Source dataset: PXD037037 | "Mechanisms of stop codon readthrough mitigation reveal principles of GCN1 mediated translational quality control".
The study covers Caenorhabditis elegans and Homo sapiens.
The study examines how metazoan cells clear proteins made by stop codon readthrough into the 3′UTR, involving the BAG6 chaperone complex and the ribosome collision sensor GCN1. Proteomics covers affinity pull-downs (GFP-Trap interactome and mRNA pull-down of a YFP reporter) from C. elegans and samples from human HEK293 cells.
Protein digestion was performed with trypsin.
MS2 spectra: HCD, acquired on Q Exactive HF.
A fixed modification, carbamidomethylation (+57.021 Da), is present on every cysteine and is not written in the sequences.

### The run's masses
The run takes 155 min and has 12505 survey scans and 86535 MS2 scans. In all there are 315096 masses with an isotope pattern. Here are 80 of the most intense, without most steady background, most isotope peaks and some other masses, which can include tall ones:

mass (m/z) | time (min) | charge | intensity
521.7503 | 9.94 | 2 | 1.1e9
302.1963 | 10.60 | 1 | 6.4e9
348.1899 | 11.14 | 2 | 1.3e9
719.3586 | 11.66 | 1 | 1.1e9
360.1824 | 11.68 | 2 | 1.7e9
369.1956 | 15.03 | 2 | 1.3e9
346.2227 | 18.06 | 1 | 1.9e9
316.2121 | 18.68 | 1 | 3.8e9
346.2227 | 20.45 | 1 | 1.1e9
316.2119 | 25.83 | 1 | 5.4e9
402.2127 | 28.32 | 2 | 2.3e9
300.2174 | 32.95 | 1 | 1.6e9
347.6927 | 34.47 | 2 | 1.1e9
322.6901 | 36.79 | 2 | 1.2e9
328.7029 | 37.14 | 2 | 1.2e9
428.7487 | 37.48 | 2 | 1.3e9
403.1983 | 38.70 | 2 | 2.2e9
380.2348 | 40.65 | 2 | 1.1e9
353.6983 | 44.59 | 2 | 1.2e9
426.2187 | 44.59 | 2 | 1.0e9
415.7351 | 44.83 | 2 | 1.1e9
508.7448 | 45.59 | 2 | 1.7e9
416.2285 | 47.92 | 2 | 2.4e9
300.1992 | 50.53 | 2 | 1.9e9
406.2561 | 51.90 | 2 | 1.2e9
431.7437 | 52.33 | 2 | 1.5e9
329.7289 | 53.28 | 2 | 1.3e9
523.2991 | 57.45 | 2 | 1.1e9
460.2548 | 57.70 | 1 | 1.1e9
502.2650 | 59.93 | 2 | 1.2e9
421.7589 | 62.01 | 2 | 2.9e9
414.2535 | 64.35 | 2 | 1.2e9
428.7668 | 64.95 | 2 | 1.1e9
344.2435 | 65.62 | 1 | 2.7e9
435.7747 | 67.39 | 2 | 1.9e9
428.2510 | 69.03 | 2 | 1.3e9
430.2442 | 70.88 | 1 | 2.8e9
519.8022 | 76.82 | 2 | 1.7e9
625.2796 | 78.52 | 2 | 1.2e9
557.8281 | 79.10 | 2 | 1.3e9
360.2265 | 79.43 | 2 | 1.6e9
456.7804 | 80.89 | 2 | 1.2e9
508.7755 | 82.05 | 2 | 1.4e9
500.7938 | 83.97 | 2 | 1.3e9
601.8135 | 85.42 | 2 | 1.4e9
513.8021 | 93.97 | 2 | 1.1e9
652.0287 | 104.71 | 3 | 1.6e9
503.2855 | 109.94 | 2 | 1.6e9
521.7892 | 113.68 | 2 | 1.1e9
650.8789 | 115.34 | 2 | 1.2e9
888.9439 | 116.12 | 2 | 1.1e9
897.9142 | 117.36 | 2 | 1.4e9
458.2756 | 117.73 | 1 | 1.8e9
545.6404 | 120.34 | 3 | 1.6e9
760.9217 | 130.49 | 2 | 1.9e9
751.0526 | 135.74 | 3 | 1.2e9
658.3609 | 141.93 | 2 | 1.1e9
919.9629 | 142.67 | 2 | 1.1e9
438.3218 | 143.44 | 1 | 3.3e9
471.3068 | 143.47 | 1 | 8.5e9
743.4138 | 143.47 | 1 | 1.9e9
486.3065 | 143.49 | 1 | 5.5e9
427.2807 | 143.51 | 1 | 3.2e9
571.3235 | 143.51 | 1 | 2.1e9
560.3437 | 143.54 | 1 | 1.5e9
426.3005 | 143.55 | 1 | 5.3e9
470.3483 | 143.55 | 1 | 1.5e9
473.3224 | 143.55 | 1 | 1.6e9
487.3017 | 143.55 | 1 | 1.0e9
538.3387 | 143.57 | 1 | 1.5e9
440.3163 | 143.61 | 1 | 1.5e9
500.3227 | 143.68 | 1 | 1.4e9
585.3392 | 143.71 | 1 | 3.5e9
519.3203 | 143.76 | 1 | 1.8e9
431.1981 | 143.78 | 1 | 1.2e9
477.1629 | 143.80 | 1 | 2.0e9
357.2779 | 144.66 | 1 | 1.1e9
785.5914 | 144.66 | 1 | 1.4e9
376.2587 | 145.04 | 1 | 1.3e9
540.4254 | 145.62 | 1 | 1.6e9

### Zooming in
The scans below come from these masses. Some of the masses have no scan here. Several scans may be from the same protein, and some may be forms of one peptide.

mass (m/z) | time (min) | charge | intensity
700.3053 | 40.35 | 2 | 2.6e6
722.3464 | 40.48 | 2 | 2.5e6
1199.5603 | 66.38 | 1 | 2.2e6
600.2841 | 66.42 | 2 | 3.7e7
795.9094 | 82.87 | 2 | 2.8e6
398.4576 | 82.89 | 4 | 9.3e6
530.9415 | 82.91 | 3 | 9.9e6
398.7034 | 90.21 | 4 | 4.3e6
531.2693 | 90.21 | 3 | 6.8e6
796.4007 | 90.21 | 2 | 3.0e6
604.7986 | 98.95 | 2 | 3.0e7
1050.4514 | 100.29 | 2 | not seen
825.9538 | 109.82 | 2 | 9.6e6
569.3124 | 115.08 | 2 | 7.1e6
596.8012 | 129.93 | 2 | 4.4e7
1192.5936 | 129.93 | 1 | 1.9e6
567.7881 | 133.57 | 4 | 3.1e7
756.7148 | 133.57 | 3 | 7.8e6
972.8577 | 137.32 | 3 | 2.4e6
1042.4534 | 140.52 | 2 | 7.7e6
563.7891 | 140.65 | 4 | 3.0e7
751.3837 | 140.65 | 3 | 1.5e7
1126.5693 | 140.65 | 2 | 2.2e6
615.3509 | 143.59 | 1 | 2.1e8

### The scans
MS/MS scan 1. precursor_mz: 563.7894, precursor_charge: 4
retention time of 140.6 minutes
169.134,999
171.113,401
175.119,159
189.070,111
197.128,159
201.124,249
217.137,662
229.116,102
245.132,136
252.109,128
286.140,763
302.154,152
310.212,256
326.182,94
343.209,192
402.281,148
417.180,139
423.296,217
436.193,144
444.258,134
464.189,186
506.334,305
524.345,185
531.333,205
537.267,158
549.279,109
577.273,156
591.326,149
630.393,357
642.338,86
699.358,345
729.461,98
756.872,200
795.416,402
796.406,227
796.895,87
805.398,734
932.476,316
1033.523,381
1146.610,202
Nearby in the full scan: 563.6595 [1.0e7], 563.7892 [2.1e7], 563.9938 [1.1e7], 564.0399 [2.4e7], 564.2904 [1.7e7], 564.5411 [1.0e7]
Fragment ions:
mz,ion
175.119,y1
343.209,y3
444.258,y4
591.326,y5
795.416,y7
932.476,y8
1033.523,y9
1146.610,y10
642.338,y11²⁺
699.358,y13²⁺
756.872,y14²⁺
805.398,y15²⁺
537.267,y15³⁺
245.132,b2
302.154,b3
326.182,y3-NH3
217.137,a2
171.113,GL internal
189.070,MG internal
252.109,GGH internal
286.140,GLD internal
417.180,MGLD internal
464.189,PDGGH internal
577.273,PDGGHL internal
Best match: IMGLDLPDGGHLTHGFFTPAR - 99%
Source protein: Serine hydroxymethyltransferase (mel-32, P50432)

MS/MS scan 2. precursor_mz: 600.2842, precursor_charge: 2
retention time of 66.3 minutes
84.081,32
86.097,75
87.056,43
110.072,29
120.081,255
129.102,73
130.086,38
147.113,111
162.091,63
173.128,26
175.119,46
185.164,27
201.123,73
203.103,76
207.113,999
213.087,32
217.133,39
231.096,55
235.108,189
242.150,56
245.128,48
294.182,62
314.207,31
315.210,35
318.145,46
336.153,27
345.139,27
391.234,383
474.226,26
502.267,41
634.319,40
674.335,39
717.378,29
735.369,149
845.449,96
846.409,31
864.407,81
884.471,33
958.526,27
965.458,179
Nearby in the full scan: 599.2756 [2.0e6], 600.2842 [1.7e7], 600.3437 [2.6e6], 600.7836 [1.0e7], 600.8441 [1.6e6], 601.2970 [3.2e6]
Fragment ions:
mz,ion
147.113,y1
294.182,y2
391.234,y3
634.319,y5
735.369,y6
864.407,y7
965.458,y8
235.108,b2
336.153,b3
129.102,y1-H2O
130.086,y1-NH3
502.267,y4-H2O
474.226,y8-H2O²⁺
318.145,b3-H2O
207.113,a2
203.103,TE-CO internal
213.087,TE-H2O internal
217.133,PF-CO internal
231.096,TE internal
245.128,PF internal
345.139,ETN internal
84.081,immonium K-NH3
87.056,immonium N
120.081,immonium F
Best match: SFTETNEPFK - 99%
Source protein: Serine hydroxymethyltransferase (mel-32, P50432)

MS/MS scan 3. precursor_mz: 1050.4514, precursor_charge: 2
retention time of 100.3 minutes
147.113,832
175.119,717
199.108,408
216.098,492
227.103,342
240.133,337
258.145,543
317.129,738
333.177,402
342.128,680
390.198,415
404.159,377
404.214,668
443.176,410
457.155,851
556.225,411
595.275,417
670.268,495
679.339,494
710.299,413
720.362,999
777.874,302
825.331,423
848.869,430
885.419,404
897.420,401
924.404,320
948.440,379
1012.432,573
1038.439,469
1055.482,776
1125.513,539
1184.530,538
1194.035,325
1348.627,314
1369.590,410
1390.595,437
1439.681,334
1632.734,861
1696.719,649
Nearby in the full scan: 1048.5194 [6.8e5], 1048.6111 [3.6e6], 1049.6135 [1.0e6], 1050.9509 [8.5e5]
Fragment ions:
mz,ion
147.113,y1
333.177,y3
404.214,y4
679.339,y6
897.420,y8
1012.432,y9
1125.513,y10
1369.590,y12
1696.719,y15
848.869,y15²⁺
317.129,b3
404.159,b4
948.440,y9-CH4SO
1632.734,y15-CH4SO
443.176,PTED internal
Best match: MGQSPTEDELDAM[+15.9949]FQAADK - 99%
Source protein: EF-hand domain-containing protein (cal-5, Q18136)

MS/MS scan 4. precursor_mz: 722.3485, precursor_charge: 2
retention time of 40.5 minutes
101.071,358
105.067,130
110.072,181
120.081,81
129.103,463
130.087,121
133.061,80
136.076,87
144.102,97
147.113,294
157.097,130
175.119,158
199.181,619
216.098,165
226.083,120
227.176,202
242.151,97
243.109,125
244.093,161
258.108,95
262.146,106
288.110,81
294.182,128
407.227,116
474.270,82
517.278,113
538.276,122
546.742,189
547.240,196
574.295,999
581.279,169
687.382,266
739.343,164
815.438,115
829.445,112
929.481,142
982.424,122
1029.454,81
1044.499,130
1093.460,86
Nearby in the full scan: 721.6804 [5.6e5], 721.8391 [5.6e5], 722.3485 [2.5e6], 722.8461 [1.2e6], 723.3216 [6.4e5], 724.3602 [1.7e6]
Fragment ions:
mz,ion
175.119,y1
574.295,y5
687.382,y6
815.438,y7
929.481,y8
1044.499,y9
157.097,b2
129.103,a2
101.071,immonium Q
Best match: GVDQDNQLPNTSR - 99%
Source protein: Transmembrane protein (CELE_Y2H9A.4, H8ESD3)

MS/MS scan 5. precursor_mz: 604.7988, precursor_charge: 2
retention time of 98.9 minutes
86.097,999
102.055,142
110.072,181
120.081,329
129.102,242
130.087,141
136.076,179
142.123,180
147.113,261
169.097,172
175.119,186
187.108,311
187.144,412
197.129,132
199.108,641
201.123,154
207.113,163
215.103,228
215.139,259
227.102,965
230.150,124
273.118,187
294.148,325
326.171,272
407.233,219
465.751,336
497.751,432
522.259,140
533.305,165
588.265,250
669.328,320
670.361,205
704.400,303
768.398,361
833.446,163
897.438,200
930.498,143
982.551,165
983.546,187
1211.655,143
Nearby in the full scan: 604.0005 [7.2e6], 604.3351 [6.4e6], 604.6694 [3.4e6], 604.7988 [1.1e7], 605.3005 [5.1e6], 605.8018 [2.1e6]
Fragment ions:
mz,ion
147.113,y1
294.148,y2
407.233,y3
522.259,y4
669.328,y5
768.398,y6
897.438,y7
497.751,y8²⁺
215.103,b2
129.102,y1-H2O
130.087,y1-NH3
230.150,y2-CH4SO
704.400,y6-CH4SO
833.446,y7-CH4SO
930.498,y8-CH4SO
465.751,y8-CH4SO²⁺
187.108,a2
326.171,PEV internal
588.265,PEVFD internal
86.097,immonium L/I
102.055,immonium E
120.081,immonium F
Best match: VDPEVFDIM[+15.9949]K - 99%
Source protein: Serine hydroxymethyltransferase (mel-32, P50432)

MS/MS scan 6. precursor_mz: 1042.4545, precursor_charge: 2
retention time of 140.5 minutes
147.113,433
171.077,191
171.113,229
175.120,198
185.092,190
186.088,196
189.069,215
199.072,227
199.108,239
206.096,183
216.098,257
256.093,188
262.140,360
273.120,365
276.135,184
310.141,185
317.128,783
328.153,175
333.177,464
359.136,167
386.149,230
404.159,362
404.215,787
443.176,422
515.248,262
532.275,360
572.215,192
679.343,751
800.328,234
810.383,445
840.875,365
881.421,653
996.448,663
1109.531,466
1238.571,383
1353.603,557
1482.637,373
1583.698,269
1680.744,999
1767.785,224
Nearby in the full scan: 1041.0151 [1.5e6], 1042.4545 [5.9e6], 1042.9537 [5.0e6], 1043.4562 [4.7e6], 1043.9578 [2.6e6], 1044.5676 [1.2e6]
Compared with scan 3, the neutral mass is about 15.99 Da lighter. Recurring here: that scan's b3, b4, y1, y3, y4 and y6. Shifted by that mass: that scan's y8 to 881.421, y9 to 996.448, y10 to 1109.531, y12 to 1353.603, y15 to 1680.744.
Fragment ions:
mz,ion
147.113,y1
262.140,y2
333.177,y3
404.215,y4
532.275,y5
679.343,y6
810.383,y7
881.421,y8
996.448,y9
1109.531,y10
1238.571,y11
1353.603,y12
1482.637,y13
1583.698,y14
1680.744,y15
840.875,y15²⁺
1767.785,y16
189.069,b2
317.128,b3
404.159,b4
515.248,y5-NH3
386.149,b4-H2O
171.113,PT-CO internal
185.092,SP internal
186.088,GQ internal
199.108,PT internal
216.098,QS internal
273.120,GQS internal
276.135,FQ internal
310.141,PTE-H2O internal
328.153,PTE internal
443.176,PTED internal
Best match: MGQSPTEDELDAMFQAADK - 99%
Source protein: EF-hand domain-containing protein (cal-5, Q18136)

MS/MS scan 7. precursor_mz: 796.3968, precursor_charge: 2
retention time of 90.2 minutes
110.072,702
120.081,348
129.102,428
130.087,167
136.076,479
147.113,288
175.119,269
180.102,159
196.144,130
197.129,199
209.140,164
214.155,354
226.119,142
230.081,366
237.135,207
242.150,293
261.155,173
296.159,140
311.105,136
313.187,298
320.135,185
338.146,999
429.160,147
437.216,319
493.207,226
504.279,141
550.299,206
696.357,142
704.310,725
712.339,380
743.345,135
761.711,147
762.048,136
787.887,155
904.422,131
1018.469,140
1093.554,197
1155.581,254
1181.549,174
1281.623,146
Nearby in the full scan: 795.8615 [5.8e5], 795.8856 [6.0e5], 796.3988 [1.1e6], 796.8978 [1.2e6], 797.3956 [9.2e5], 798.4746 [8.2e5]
Fragment ions:
mz,ion
147.113,y1
493.207,y4
743.345,y6
1155.581,y10
696.357,y12²⁺
338.146,b3
437.216,b4
550.299,b5
129.102,y1-H2O
130.087,y1-NH3
320.135,b3-H2O
787.887,prec-NH3²⁺
110.072,immonium H
Best match: AEHVLDLAHIACN[+0.9840]K - 85%
Source protein: Serine hydroxymethyltransferase (mel-32, P50432)

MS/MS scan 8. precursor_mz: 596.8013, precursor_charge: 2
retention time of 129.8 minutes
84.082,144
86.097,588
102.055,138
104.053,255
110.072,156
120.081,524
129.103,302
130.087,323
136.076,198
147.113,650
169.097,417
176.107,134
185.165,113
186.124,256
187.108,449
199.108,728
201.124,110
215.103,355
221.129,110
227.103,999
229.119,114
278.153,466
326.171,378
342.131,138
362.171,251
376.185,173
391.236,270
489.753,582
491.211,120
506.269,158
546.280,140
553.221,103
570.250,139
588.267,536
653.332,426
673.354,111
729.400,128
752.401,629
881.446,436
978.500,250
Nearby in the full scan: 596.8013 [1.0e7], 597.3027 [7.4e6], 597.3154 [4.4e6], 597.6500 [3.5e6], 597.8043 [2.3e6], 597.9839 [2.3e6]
Against scan 5, this peptide measures about 16.00 Da lighter. Shared peaks include scan 5's b2 and y1. Moved by the same mass: scan 5's y2 to 278.153, y3 to 391.236, y4 to 506.269, y5 to 653.332, y6 to 752.401.
Fragment ions:
mz,ion
147.113,y1
278.153,y2
391.236,y3
506.269,y4
653.332,y5
752.401,y6
881.446,y7
978.500,y8
489.753,y8²⁺
215.103,b2
129.103,y1-H2O
130.087,y1-NH3
187.108,a2
199.108,PE-CO internal
201.124,EV-CO internal
227.103,PE internal
229.119,EV internal
326.171,PEV internal
342.131,DPE internal
362.171,VFD internal
376.185,EVF internal
491.211,EVFD internal
588.267,PEVFD internal
84.082,immonium K-NH3
86.097,immonium L/I
102.055,immonium E
104.053,immonium M
120.081,immonium F
Best match: VDPEVFDIMK - 99%
Source protein: Serine hydroxymethyltransferase (mel-32, P50432)

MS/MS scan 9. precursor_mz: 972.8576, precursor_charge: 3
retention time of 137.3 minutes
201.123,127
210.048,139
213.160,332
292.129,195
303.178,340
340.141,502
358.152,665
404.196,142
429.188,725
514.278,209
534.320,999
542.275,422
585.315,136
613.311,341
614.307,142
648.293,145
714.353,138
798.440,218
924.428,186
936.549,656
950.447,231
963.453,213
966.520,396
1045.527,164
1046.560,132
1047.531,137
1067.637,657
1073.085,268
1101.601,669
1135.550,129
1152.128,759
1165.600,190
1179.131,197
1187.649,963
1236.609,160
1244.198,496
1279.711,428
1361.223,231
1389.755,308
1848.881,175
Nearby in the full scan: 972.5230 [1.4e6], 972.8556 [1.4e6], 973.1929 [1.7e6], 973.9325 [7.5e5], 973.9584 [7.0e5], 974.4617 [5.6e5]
Fragment ions:
mz,ion
303.178,y3
798.440,y8
1067.637,y10
534.320,y10²⁺
936.549,y17²⁺
1073.085,y20²⁺
1101.601,y21²⁺
1152.128,y22²⁺
1187.649,y23²⁺
1244.198,y24²⁺
1279.711,y25²⁺
1361.223,y26²⁺
1389.755,y27²⁺
358.152,b3
429.188,b4
542.275,b5
613.311,b6
714.353,b7
648.293,b13²⁺
1179.131,y23-NH3²⁺
340.141,b3-H2O
514.278,a5
585.315,a6
966.520,prec-H2O³⁺
213.160,LV internal
292.129,GYA internal
Best match: HGYALATGGTDNHLLLVDLRPIGVEGAR at M+1 - 90%
Source protein: Serine hydroxymethyltransferase (mel-32, P50432)

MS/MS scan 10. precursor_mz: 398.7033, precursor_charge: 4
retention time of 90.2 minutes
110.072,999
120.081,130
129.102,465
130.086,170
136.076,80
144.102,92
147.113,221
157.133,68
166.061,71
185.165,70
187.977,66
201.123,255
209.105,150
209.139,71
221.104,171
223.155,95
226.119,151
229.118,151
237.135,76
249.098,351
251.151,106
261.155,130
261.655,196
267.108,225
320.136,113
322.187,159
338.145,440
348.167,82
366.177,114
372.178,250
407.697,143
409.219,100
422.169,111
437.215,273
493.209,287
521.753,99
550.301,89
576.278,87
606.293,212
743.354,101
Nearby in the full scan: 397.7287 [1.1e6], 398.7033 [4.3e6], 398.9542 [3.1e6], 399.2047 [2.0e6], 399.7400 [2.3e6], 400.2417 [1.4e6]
Same neutral mass as scan 7, at another charge and at about the same time. The peaks in common include that scan's b3, b4, b5, y1, y4 and y6.
Fragment ions:
mz,ion
147.113,y1
422.169,y3
493.209,y4
606.293,y5
743.354,y6
372.178,y6²⁺
407.697,y7²⁺
521.753,y9²⁺
348.167,y9³⁺
338.145,b3
437.215,b4
550.301,b5
129.102,y1-H2O
130.086,y1-NH3
320.136,b3-H2O
409.219,a4
201.123,LD-CO internal
209.105,AH internal
209.139,HV-CO internal
223.155,HI-CO internal
229.118,LD internal
237.135,HV internal
249.098,EH-H2O internal
251.151,HI internal
267.108,EH internal
322.187,LAH internal
366.177,EHV internal
110.072,immonium H
Best match: AEHVLDLAHIACN[+0.9840]K - 98%
Source protein: Serine hydroxymethyltransferase (mel-32, P50432)

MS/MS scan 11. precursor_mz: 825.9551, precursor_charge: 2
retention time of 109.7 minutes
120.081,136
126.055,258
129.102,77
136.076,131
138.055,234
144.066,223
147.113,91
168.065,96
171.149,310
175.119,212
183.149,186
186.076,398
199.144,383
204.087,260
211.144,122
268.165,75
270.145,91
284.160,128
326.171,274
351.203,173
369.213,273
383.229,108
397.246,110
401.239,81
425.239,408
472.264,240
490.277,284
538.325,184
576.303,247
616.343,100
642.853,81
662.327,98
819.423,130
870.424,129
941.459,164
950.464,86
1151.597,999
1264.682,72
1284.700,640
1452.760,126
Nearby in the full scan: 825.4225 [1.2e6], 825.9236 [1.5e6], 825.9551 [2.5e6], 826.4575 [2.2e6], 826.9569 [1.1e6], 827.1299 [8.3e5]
Fragment ions: none made
Best match: unknown

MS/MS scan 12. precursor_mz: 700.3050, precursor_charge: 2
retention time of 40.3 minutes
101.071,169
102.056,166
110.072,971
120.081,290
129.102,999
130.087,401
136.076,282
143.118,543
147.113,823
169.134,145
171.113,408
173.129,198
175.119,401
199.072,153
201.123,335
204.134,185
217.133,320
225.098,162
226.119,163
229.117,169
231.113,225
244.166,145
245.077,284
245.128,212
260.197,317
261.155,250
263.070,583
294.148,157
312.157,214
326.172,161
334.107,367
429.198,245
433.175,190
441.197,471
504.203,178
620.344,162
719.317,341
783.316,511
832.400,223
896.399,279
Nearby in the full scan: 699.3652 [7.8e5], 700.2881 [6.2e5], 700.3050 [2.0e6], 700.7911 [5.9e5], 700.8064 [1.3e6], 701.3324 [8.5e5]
Fragment ions:
mz,ion
147.113,y1
261.155,y2
783.316,y7
896.399,y8
171.113,b2
433.175,b4
129.102,y1-H2O
130.087,y1-NH3
719.317,y7-CH4SO
832.400,y8-CH4SO
143.118,a2
334.107,M[+15.9949]DA internal
Best match: AVM[+15.9949]DALGSAM[+15.9949]CNK - 99%
Source protein: Serine hydroxymethyltransferase (mel-32, P50432)

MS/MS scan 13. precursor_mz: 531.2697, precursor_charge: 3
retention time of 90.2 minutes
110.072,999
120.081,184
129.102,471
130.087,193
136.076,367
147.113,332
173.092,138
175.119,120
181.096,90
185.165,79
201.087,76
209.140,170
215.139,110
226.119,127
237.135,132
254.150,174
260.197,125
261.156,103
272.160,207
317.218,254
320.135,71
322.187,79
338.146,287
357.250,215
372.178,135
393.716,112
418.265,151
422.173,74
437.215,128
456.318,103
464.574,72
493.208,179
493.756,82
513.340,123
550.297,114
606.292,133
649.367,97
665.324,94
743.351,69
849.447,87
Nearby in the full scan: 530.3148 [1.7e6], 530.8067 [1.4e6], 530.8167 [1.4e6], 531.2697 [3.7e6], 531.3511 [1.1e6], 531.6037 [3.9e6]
Same neutral mass as scan 10, in a different charge state and at about the same time. Recurring here: scan 10's b4, b5, y1, y3, y4, y5, y6 and y6²⁺.
Fragment ions:
mz,ion
147.113,y1
422.173,y3
493.208,y4
606.292,y5
743.351,y6
372.178,y6²⁺
464.574,y12³⁺
201.087,b2
338.146,b3
437.215,b4
550.297,b5
665.324,b6
849.447,b8
493.756,b9²⁺
129.102,y1-H2O
130.087,y1-NH3
320.135,b3-H2O
173.092,a2
209.140,HV-CO internal
237.135,HV internal
322.187,LAH internal
110.072,immonium H
Best match: AEHVLDLAHIACN[+0.9840]K - 98%
Source protein: Serine hydroxymethyltransferase (mel-32, P50432)

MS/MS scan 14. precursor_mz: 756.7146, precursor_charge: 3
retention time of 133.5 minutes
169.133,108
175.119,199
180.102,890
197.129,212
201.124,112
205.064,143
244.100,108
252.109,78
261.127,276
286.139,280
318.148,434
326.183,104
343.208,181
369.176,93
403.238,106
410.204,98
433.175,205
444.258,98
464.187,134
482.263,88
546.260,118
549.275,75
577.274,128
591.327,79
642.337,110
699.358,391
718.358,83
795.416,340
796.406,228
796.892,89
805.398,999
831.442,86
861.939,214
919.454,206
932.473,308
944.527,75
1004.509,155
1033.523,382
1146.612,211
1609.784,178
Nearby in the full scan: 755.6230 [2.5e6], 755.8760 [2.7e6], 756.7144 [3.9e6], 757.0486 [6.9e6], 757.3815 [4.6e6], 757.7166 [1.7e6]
Compared with scan 1, this peptide measures about 15.99 Da heavier. Recurring here: that scan's y5, y7, y8, y9, y10, y11²⁺, y13²⁺ and y15²⁺. Moved by the same mass: that scan's b2 to 261.127, b3 to 318.148.
Fragment ions:
mz,ion
175.119,y1
343.208,y3
444.258,y4
591.327,y5
795.416,y7
932.473,y8
1033.523,y9
1146.612,y10
642.337,y11²⁺
699.358,y13²⁺
1609.784,y15
805.398,y15²⁺
861.939,y16²⁺
919.454,y17²⁺
1004.509,y19²⁺
261.127,b2
318.148,b3
546.260,b5
326.183,y3-NH3
796.892,y15-NH3²⁺
197.129,b2-CH4SO
482.263,b5-CH4SO
205.064,M[+15.9949]G internal
252.109,GGH internal
286.139,GLD internal
433.175,M[+15.9949]GLD internal
464.187,PDGGH internal
577.274,PDGGHL internal
Best match: IM[+15.9949]GLDLPDGGHLTHGFFTPAR - 99%
Source protein: Serine hydroxymethyltransferase (mel-32, P50432)

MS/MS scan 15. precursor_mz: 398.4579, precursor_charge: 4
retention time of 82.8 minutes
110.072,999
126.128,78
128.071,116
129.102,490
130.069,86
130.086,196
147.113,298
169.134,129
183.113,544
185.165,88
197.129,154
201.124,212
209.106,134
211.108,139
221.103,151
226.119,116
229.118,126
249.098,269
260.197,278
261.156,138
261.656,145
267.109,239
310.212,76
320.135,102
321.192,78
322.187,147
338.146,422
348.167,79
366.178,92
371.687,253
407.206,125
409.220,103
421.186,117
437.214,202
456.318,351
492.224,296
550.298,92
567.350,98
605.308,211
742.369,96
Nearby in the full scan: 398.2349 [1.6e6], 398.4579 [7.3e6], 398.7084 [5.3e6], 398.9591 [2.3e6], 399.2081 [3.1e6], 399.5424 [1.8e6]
Against scan 7, this peptide measures about 0.98 Da lighter. Recurring here: that scan's b3, b4, b5 and y1. Moved by the same mass: scan 7's y4 to 492.224, y6 to 742.369.
Fragment ions:
mz,ion
147.113,y1
261.156,y2
421.186,y3
492.224,y4
605.308,y5
742.369,y6
371.687,y6²⁺
407.206,y7²⁺
338.146,b3
437.214,b4
550.298,b5
129.102,y1-H2O
130.086,y1-NH3
320.135,b3-H2O
409.220,a4
201.124,LD-CO internal
229.118,LD internal
249.098,EH-H2O internal
267.109,EH internal
322.187,LAH internal
348.167,EHV-H2O internal
366.178,EHV internal
110.072,immonium H
Best match: AEHVLDLAHIACNK - 99%
Source protein: Serine hydroxymethyltransferase (mel-32, P50432)

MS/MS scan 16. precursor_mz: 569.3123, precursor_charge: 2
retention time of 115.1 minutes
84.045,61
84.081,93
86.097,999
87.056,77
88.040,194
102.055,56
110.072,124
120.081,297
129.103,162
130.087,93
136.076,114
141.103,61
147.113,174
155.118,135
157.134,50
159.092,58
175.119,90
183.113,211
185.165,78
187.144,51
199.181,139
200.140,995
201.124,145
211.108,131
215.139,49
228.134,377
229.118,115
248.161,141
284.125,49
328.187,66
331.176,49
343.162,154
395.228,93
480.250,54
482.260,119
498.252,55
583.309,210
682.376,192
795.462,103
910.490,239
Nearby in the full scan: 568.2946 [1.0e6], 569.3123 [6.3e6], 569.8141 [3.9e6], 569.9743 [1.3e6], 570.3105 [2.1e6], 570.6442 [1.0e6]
Fragment ions:
mz,ion
147.113,y1
248.161,y2
395.228,y3
482.260,y4
583.309,y5
682.376,y6
795.462,y7
910.490,y8
228.134,b2
343.162,b3
129.103,y1-H2O
130.087,y1-NH3
211.108,b2-NH3
87.056,a1
200.140,a2
183.113,VT-H2O internal
201.124,VT internal
229.118,LD internal
328.187,DIV internal
84.081,immonium K-NH3
86.097,immonium L/I
88.040,immonium D
120.081,immonium F
Best match: NLDIVTSFTK - 99%
Source protein: CYtochrome P450 family (cyp-37a1, Q9XVA6)

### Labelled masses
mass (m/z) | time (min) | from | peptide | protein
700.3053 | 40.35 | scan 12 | AVM[+15.9949]DALGSAM[+15.9949]CNK | mel-32
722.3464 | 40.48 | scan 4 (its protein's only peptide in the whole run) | GVDQDNQLPNTSR | Transmembrane protein (H8ESD3) (rests on one peptide)
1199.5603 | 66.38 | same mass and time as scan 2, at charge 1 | SFTETNEPFK | mel-32
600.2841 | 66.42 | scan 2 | SFTETNEPFK | mel-32
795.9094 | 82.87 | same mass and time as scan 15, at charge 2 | AEHVLDLAHIACNK | mel-32
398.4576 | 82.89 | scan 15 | AEHVLDLAHIACNK | mel-32
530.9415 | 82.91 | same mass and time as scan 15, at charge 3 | AEHVLDLAHIACNK | mel-32
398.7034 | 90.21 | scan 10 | AEHVLDLAHIACN[+0.9840]K | mel-32
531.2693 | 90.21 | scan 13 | AEHVLDLAHIACN[+0.9840]K | mel-32
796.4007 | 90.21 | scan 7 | AEHVLDLAHIACN[+0.9840]K | mel-32
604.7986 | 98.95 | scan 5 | VDPEVFDIM[+15.9949]K | mel-32
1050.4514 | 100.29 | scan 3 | MGQSPTEDELDAM[+15.9949]FQAADK | cal-5
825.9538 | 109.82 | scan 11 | unassigned | -
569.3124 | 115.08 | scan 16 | NLDIVTSFTK | cyp-37a1
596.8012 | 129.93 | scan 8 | VDPEVFDIMK | mel-32
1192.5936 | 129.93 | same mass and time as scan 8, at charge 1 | VDPEVFDIMK | mel-32
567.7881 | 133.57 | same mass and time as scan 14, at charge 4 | IM[+15.9949]GLDLPDGGHLTHGFFTPAR | mel-32
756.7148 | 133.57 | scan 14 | IM[+15.9949]GLDLPDGGHLTHGFFTPAR | mel-32
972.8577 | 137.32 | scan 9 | HGYALATGGTDNHLLLVDLRPIGVEGAR at M+1 | mel-32
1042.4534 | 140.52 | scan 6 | MGQSPTEDELDAMFQAADK | cal-5
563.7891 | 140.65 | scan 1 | IMGLDLPDGGHLTHGFFTPAR | mel-32
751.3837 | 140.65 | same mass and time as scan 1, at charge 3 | IMGLDLPDGGHLTHGFFTPAR | mel-32
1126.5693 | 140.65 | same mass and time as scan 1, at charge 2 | IMGLDLPDGGHLTHGFFTPAR | mel-32
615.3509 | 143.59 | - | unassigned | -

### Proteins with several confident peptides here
- Scans 1, 2, 5, 7, 8, 9, 10, 12, 13, 14 and 15: 6 peptides of Serine hydroxymethyltransferase (mel-32, P50432). These scans cover residues 55-64, 86-98, 164-184, 370-411 and 473-482 of its 507 residues.